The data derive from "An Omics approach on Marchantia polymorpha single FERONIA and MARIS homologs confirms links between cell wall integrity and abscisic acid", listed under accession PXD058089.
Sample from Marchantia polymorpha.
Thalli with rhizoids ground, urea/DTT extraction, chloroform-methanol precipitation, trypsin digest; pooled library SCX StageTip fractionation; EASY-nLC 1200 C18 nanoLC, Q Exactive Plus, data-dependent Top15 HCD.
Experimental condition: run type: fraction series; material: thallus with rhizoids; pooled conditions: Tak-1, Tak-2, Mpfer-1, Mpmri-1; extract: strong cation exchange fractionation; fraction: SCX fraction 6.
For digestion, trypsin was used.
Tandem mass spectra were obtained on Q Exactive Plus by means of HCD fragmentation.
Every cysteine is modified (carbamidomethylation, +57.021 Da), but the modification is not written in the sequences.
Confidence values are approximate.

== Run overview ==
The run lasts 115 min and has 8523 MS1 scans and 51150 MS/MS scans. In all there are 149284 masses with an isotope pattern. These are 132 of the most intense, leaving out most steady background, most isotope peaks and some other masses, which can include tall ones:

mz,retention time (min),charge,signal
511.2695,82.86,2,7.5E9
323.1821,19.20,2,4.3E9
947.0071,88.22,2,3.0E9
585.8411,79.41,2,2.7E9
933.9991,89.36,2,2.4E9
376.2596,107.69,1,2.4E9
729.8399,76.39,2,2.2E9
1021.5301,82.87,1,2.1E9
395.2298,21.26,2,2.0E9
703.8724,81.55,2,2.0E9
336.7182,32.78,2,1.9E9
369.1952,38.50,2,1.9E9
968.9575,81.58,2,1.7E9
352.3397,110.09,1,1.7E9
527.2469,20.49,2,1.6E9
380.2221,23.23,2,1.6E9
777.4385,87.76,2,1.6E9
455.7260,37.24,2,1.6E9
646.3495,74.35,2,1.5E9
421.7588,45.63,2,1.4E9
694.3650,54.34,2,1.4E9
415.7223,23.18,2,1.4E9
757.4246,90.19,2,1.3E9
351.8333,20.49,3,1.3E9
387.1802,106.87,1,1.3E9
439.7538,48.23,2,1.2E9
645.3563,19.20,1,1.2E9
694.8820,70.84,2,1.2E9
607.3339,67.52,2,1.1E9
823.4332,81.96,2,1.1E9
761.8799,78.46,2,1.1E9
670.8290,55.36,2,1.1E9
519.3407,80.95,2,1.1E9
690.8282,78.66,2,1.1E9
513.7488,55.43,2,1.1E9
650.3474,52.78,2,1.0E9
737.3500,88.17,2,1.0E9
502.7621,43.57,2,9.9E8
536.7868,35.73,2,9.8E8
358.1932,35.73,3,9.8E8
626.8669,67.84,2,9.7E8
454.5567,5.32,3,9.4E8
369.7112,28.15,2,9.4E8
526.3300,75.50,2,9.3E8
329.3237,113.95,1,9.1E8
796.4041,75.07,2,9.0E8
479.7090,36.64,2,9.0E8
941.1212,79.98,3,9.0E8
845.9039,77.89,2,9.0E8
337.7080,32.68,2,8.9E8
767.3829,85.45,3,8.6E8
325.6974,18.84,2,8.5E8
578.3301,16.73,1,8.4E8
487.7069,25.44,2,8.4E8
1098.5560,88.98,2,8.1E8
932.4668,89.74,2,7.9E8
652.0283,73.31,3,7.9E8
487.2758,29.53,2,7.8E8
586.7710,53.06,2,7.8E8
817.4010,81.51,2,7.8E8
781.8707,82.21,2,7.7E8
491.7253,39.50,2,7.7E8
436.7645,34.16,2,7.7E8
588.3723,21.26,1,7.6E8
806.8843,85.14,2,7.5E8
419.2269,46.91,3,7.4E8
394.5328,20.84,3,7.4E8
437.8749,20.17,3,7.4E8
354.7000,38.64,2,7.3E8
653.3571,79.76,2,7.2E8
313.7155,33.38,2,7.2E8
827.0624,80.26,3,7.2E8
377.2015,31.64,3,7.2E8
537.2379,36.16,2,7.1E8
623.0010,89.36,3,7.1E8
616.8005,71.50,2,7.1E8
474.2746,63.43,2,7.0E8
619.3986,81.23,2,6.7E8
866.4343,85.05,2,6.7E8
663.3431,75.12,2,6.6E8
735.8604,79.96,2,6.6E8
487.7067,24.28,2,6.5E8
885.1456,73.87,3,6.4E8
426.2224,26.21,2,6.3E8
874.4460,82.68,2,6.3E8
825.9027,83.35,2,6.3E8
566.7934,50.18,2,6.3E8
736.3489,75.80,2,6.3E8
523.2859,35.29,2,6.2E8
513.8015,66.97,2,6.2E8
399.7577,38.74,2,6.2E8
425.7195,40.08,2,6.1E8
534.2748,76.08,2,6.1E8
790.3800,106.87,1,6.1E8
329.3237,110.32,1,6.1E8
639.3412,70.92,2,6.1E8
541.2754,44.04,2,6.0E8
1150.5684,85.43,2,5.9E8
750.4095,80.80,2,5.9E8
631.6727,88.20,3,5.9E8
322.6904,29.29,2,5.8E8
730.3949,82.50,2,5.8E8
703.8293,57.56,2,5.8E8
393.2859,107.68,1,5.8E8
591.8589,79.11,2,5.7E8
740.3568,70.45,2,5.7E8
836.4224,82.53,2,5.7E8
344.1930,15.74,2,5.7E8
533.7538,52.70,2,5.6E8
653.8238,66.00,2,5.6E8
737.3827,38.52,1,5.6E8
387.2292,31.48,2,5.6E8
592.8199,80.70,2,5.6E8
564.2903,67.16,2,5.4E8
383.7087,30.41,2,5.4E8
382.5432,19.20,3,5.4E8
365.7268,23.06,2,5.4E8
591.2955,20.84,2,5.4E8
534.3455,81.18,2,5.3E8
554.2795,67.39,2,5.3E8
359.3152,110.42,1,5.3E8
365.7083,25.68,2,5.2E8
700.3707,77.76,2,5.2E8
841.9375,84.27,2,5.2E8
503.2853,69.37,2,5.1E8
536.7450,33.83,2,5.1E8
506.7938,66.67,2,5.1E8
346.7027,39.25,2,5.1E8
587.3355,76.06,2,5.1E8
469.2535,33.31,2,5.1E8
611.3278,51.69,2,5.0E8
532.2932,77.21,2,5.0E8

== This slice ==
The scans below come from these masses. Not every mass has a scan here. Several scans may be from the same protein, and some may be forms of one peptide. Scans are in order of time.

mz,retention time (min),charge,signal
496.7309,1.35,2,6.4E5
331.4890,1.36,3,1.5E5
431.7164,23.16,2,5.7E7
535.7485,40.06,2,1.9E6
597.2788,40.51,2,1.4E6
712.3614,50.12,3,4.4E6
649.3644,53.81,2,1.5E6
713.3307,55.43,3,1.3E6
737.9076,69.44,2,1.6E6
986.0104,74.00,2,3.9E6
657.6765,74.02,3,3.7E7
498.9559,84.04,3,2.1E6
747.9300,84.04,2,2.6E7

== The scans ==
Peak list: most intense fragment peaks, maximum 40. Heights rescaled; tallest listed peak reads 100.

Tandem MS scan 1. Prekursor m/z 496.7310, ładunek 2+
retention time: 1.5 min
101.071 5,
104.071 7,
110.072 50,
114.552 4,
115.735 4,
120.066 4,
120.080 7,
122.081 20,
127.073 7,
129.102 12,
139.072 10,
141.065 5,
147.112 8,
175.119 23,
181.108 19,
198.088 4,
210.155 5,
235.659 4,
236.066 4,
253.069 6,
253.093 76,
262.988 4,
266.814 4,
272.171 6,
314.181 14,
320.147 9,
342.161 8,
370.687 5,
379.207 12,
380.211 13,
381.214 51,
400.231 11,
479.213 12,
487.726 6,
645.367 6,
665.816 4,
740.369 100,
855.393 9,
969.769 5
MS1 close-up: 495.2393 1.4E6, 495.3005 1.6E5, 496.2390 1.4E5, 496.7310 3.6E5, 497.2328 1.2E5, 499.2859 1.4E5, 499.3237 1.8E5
Fragment matches: 175.119 (y1 +R); 272.171 (y2 +P); 400.231 (y3 +Q); 740.369 (y6 +PQD); 370.687 (y6^2); 855.393 (y7 +D); 253.093 (b2 +HD); 487.726 (precursor-H2O^2); 101.071 (Q immonium); 110.072 (H immonium)
Possible sequences: {"HDPQDQPR": 0.99}
Protein: START domain-containing protein (Mp_1g00880, A0AAF6AK39)

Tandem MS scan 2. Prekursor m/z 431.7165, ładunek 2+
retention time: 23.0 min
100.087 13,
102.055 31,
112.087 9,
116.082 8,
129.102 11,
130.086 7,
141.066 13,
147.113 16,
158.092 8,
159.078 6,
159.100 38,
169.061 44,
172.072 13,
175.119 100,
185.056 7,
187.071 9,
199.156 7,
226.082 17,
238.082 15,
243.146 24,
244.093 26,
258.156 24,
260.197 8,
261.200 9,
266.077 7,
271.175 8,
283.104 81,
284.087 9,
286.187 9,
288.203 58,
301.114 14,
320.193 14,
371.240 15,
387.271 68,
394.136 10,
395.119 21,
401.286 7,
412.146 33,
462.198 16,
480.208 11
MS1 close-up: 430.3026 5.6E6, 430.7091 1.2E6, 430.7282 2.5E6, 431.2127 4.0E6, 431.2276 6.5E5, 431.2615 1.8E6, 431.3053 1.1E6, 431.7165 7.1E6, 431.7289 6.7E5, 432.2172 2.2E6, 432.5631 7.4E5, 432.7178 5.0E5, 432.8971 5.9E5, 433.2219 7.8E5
Fragment matches: no assignments
Possible sequences: no reliable match

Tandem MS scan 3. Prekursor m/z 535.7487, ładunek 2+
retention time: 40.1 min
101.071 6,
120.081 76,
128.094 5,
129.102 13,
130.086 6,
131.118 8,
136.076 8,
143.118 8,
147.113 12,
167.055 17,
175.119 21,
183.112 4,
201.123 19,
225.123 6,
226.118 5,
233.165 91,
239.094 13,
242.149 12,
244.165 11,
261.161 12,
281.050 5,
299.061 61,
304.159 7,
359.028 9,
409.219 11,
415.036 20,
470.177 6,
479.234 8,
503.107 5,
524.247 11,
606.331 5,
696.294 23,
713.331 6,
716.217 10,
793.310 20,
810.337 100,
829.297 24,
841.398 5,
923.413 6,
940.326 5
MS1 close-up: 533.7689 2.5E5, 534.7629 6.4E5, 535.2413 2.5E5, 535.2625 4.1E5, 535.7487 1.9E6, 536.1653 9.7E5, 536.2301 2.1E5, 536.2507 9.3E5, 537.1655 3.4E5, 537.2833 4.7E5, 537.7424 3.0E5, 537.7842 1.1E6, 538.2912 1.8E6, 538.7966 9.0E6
Fragment matches: 175.119 (y1 +R); 409.219 (y3 +AY); 524.247 (y4 +D); 696.294 (y6 +GD); 810.337 (y7 +N); 923.413 (y8 +I); 261.161 (b2 +FI); 793.310 (y7-NH3); 233.165 (a2); 120.081 (F immonium); 136.076 (Y immonium)
Possible sequences: {"FINGDDAYR": 0.99}
Protein: START domain-containing protein (Mp_1g00880, A0AAF6AK39)

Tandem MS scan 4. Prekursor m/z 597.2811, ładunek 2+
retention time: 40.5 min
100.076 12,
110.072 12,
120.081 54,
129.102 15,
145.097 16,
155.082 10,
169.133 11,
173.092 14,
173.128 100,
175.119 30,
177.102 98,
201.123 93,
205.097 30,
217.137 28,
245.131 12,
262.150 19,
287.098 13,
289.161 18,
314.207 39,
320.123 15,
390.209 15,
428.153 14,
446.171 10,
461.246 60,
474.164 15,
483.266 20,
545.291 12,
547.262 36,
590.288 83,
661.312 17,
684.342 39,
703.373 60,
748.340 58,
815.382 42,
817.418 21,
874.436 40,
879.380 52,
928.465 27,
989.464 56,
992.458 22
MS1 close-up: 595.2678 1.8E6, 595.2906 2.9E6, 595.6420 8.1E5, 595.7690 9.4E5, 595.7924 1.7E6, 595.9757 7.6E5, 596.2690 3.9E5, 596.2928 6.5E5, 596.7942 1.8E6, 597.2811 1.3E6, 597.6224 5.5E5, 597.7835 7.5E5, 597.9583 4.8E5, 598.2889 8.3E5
Fragment matches: 175.119 (y1 +R); 262.150 (y2 +S); 390.209 (y3 +Q); 461.246 (y4 +A); 590.288 (y5 +E); 703.373 (y6 +L); 817.418 (y7 +N); 874.436 (y8 +G); 989.464 (y9 +D); 205.097 (b2 +GF); 320.123 (b3 +D); 474.164 (b5-NH3); 177.102 (a2); 287.098 (int(DGN)); 120.081 (F immonium)
Possible sequences: {"GFDGNLEAQSR": 0.99}
Protein: RNA-polymerase II-associated protein 3-like C-terminal domain-containing protein (AXG93_1162s1190, A0A176WRS1)

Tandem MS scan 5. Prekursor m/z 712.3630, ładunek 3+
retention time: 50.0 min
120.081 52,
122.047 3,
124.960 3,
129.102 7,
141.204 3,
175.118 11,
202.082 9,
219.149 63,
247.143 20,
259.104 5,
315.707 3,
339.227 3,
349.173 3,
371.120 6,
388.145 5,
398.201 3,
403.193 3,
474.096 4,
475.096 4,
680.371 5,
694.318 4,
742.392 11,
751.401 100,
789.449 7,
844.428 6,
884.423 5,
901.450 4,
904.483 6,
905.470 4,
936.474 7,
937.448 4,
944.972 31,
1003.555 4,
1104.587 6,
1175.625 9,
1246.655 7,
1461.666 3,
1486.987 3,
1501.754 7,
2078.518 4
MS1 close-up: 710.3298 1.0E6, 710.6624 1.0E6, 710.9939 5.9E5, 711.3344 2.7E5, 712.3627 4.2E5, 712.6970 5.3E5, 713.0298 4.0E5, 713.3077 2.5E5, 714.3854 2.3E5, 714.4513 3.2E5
Fragment matches: 175.118 (y1 +R); 789.449 (y7); 904.483 (y8 +D); 1003.555 (y9 +V); 1104.587 (y10 +T); 1175.625 (y11 +A); 1246.655 (y12 +A); 751.401 (y15^2 +PGT); 844.428 (y17^2 +GE); 901.450 (y18^2 +N); 944.972 (y19^2 +S); 247.143 (b2 +FV); 742.392 (y15-H2O^2); 936.474 (b19-H2O^2); 219.149 (a2); 202.082 (int(SN)); 259.104 (int(SNG)); 388.145 (int(SNGE)); 398.201 (int(PGTAA)); 120.081 (F immonium)
Possible sequences: {"FVSNGEPGTAATVDKNTSLAR": 0.99}
Protein: Peroxisomal membrane protein 11C (AXG93_411s1280, A0A176VH76)

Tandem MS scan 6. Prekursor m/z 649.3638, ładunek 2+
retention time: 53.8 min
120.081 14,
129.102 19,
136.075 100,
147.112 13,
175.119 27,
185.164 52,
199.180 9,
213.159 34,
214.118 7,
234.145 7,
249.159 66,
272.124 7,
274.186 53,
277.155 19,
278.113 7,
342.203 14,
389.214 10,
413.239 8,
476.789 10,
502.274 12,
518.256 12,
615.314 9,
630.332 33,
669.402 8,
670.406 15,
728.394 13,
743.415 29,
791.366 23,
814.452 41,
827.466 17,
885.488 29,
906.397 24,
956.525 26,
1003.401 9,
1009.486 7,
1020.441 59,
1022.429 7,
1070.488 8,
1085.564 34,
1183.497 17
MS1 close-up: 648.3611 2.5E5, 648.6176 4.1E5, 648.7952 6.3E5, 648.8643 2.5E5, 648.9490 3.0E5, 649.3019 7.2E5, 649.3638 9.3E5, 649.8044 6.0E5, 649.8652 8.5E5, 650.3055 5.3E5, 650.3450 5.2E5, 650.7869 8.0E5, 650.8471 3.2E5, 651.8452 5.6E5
Fragment matches: 175.119 (y1 +R); 502.274 (y5); 630.332 (y6 +Q); 743.415 (y7 +I); 814.452 (y8 +A); 885.488 (y9 +A); 956.525 (y10 +A); 1085.564 (y11 +E); 213.159 (b2 +LV); 342.203 (b3 +E); 413.239 (b4 +A); 185.164 (a2); 214.118 (int(AAA)); 272.124 (int(EAA))
Possible sequences: {"LVEAAAIQNAAAR": 0.99}
Protein: RNA-polymerase II-associated protein 3-like C-terminal domain-containing protein (AXG93_1162s1190, A0A176WRS1)
Probable co-eluting peptide: IYNDCLEDVR (2+, m/z 648.80): 274.186 (y2); 277.155 (b2); 389.214 (y3); 518.256 (y4); 791.366 (y6); 906.397 (y7); 1020.441 (y8); 1183.497 (y9)

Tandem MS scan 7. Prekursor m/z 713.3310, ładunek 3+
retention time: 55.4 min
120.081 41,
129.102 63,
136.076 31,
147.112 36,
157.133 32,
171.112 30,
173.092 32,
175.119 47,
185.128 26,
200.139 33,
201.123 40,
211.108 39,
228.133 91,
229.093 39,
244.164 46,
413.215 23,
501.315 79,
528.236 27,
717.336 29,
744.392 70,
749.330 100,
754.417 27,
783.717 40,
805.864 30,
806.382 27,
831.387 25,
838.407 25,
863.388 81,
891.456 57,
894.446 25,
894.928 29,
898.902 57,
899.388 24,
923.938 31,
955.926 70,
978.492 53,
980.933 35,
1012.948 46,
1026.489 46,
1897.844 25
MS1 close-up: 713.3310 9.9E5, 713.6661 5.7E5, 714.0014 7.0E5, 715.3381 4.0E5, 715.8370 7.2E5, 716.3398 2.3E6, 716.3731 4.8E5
Fragment matches: 147.112 (y1 +K); 244.164 (y2 +P); 501.315 (y4 +TR); 744.392 (y7 +GAD); 891.456 (y8 +F); 978.492 (y9 +S); 749.330 (y14^2); 805.864 (y15^2 +L); 863.388 (y16^2 +D); 898.902 (y17^2 +A); 955.926 (y18^2 +N); 1012.948 (y19^2 +N); 228.133 (b2 +IN); 413.215 (b4 +NA); 528.236 (b5 +D); 129.102 (y1-H2O); 717.336 (y14-CH4SO^2); 831.387 (y16-CH4SO^2); 211.108 (b2-NH3); 200.139 (a2); 157.133 (int(LA-CO)); 185.128 (int(LA)); 229.093 (int(NN)); 120.081 (F immonium)
Possible sequences: {"INNADLAGDM[Oxidation]ESFGADTRPK": 0.99}
Protein: RNA-polymerase II-associated protein 3-like C-terminal domain-containing protein (AXG93_1162s1190, A0A176WRS1)

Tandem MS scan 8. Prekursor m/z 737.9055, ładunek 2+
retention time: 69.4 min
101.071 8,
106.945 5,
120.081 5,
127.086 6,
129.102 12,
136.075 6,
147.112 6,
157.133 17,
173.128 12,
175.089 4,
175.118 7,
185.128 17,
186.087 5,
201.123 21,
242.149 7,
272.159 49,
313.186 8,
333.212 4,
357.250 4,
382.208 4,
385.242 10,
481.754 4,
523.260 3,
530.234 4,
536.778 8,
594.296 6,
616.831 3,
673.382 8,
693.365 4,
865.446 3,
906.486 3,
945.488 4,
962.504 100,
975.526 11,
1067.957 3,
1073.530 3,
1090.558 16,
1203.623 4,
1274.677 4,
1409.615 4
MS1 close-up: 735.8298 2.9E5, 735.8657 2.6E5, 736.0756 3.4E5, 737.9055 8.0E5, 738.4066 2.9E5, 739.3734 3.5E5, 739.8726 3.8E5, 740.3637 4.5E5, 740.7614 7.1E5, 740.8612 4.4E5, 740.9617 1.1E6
Fragment matches: 175.118 (y1 +R); 523.260 (y4 +YAN); 594.296 (y5 +A); 693.365 (y6 +V); 865.446 (y8 +TA); 962.504 (y9 +P); 481.754 (y9^2); 1090.558 (y10 +Q); 1274.677 (y12 +AL); 201.123 (b2 +SI); 272.159 (b3 +A); 385.242 (b4 +L); 1073.530 (y10-NH3); 536.778 (y10-H2O^2); 173.128 (a2); 357.250 (a4); 157.133 (int(IA-CO)); 185.128 (int(IA)); 186.087 (int(AN)); 242.149 (int(LQ)); 313.186 (int(ALQ)); 101.071 (Q immonium); 136.075 (Y immonium)
Possible sequences: {"SIALQPTAVAYANR": 0.99}
Protein: RNA-polymerase II-associated protein 3-like C-terminal domain-containing protein (AXG93_1162s1190, A0A176WRS1)

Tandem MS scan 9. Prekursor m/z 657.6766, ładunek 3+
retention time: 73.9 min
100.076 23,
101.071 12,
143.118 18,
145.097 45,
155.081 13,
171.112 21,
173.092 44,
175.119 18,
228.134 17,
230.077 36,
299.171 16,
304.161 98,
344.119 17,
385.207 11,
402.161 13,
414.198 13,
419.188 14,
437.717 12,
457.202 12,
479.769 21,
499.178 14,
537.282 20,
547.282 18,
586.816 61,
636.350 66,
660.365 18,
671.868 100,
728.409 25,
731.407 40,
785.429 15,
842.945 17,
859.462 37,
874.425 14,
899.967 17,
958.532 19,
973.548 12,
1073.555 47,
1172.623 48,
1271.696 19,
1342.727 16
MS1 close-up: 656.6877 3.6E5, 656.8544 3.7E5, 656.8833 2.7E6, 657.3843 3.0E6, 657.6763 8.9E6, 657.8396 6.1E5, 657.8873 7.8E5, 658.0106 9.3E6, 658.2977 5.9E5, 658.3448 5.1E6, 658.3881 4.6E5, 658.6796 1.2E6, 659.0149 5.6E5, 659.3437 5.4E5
Fragment matches: 175.119 (y1 +R); 304.161 (y2 +E); 419.188 (y3 +D); 547.282 (y4 +K); 660.365 (y5 +L); 731.407 (y6 +A); 859.462 (y7 +Q); 958.532 (y8 +V); 479.769 (y8^2); 1073.555 (y9 +D); 537.282 (y9^2); 1172.623 (y10 +V); 586.816 (y10^2); 1271.696 (y11 +V); 636.350 (y11^2); 1342.727 (y12 +A); 671.868 (y12^2); 728.409 (y13^2 +L); 785.429 (y14^2 +N); 842.945 (y15^2 +D); 899.967 (y16^2 +N); 173.092 (b2 +AT); 402.161 (b4 +ND); 155.081 (b2-H2O); 499.178 (b5-NH3); 145.097 (a2); 143.118 (int(AV-CO)); 171.112 (int(AV)); 228.134 (int(NL)); 230.077 (int(ND)); 299.171 (int(NLA)); 344.119 (int(NDN)); 385.207 (int(AVVD)); 414.198 (int(DNLA)); 457.202 (int(NDNL)); 101.071 (Q immonium)
Possible sequences: {"ATNDNLAVVDVQALKDER": 0.99}
Protein: Peroxisomal membrane protein 11C (AXG93_411s1280, A0A176VH76)

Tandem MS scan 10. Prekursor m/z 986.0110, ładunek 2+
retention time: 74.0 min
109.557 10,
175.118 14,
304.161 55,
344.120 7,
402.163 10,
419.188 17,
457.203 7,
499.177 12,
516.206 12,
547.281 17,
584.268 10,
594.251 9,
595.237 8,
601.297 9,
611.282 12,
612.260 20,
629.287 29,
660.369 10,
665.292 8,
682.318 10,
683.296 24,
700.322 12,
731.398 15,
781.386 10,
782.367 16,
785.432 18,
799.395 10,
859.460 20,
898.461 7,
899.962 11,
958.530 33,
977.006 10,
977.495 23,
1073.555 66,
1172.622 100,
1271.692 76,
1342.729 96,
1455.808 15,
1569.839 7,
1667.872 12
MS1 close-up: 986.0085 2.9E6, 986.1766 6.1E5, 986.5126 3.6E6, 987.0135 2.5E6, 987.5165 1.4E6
Same neutral mass as scan 9, at another charge and at about the same time. Shared peaks include scan 9's y7, y8, y9, y10, y11, y12, y14^2 and y16^2.
Fragment matches: 175.118 (y1 +R); 304.161 (y2 +E); 419.188 (y3 +D); 547.281 (y4 +K); 660.369 (y5 +L); 731.398 (y6 +A); 859.460 (y7 +Q); 958.530 (y8 +V); 1073.555 (y9 +D); 1172.622 (y10 +V); 1271.692 (y11 +V); 1342.729 (y12 +A); 1455.808 (y13 +L); 1569.839 (y14 +N); 785.432 (y14^2); 899.962 (y16^2 +ND); 402.163 (b4); 516.206 (b5 +N); 629.287 (b6 +L); 700.322 (b7 +A); 799.395 (b8 +V); 898.461 (b9 +V); 1667.872 (b16); 499.177 (b5-NH3); 611.282 (b6-H2O); 612.260 (b6-NH3); 682.318 (b7-H2O); 683.296 (b7-NH3); 781.386 (b8-H2O); 782.367 (b8-NH3); 601.297 (a6); 977.006 (precursor-H2O^2); 977.495 (precursor-NH3^2); 344.120 (int(NDN)); 457.203 (int(NDNL))
Possible sequences: {"ATNDNLAVVDVQALKDER": 0.99}
Protein: Peroxisomal membrane protein 11C (AXG93_411s1280, A0A176VH76)

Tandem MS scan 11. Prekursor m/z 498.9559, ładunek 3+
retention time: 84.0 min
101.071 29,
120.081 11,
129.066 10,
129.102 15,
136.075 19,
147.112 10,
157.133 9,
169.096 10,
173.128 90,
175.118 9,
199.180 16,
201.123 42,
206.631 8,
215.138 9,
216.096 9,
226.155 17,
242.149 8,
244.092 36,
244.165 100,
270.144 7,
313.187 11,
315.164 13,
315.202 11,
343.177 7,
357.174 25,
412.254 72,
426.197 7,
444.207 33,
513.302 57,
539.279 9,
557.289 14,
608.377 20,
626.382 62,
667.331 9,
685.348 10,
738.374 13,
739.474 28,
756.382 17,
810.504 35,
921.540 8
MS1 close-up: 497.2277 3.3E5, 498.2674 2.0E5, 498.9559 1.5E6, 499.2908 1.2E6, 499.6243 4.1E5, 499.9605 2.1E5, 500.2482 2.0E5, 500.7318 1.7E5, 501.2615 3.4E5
Fragment matches: 147.112 (y1 +K); 244.165 (y2 +P); 315.202 (y3 +A); 412.254 (y4 +P); 206.631 (y4^2); 513.302 (y5 +T); 626.382 (y6 +L); 739.474 (y7 +L); 810.504 (y8 +A); 201.123 (b2 +TV); 315.164 (b3 +N); 444.207 (b4 +E); 557.289 (b5 +L); 685.348 (b6 +Q); 756.382 (b7 +A); 129.102 (y1-H2O); 226.155 (y2-H2O); 608.377 (y6-H2O); 921.540 (y9-NH3); 426.197 (b4-H2O); 539.279 (b5-H2O); 667.331 (b6-H2O); 738.374 (b7-H2O); 173.128 (a2); 169.096 (int(PA)); 215.138 (int(LT)); 216.096 (int(NE-CO)); 242.149 (int(LQ)); 244.092 (int(NE)); 270.144 (int(TPA)); 313.187 (int(LQA)); 357.174 (int(NEL)); 101.071 (Q immonium)
Possible sequences: {"TVNELQALLTPAPK": 0.99}
Protein: Peroxisomal membrane protein 11C (AXG93_411s1280, A0A176VH76)

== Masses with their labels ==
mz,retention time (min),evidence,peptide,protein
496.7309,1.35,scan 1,HDPQDQPR,START domain-containing protein (A0AAF6AK39)
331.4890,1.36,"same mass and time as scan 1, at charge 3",HDPQDQPR,START domain-containing protein (A0AAF6AK39)
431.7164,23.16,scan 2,not assigned,-
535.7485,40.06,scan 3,FINGDDAYR,START domain-containing protein (A0AAF6AK39)
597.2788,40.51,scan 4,GFDGNLEAQSR,RNA-polymerase II-associated protein 3-like C-terminal domain-containing protein (A0A176WRS1)
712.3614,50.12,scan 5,FVSNGEPGTAATVDKNTSLAR,Peroxisomal membrane protein 11C (A0A176VH76)
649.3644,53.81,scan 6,LVEAAAIQNAAAR,RNA-polymerase II-associated protein 3-like C-terminal domain-containing protein (A0A176WRS1)
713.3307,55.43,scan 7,INNADLAGDM[Oxidation]ESFGADTRPK,RNA-polymerase II-associated protein 3-like C-terminal domain-containing protein (A0A176WRS1)
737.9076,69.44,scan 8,SIALQPTAVAYANR,RNA-polymerase II-associated protein 3-like C-terminal domain-containing protein (A0A176WRS1)
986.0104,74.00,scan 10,ATNDNLAVVDVQALKDER,Peroxisomal membrane protein 11C (A0A176VH76)
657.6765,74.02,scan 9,ATNDNLAVVDVQALKDER,Peroxisomal membrane protein 11C (A0A176VH76)
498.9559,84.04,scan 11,TVNELQALLTPAPK,Peroxisomal membrane protein 11C (A0A176VH76)
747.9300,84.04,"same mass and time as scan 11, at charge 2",TVNELQALLTPAPK,Peroxisomal membrane protein 11C (A0A176VH76)

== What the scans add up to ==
- Scans 1 and 3: 2 peptides of START domain-containing protein (Mp_1g00880, A0AAF6AK39). These scans cover residues 79-86 and 662-670 of its 779 residues.
- Scans 4, 6, 7 and 8: 4 peptides of RNA-polymerase II-associated protein 3-like C-terminal domain-containing protein (AXG93_1162s1190, A0A176WRS1). These scans cover residues 226-239, 370-389, 423-435 and 463-473 of its 571 residues.
- Scans 5, 9, 10 and 11: 3 peptides of Peroxisomal membrane protein 11C (AXG93_411s1280, A0A176VH76). These scans cover residues 38-58, 66-79 and 163-180 of its 268 residues.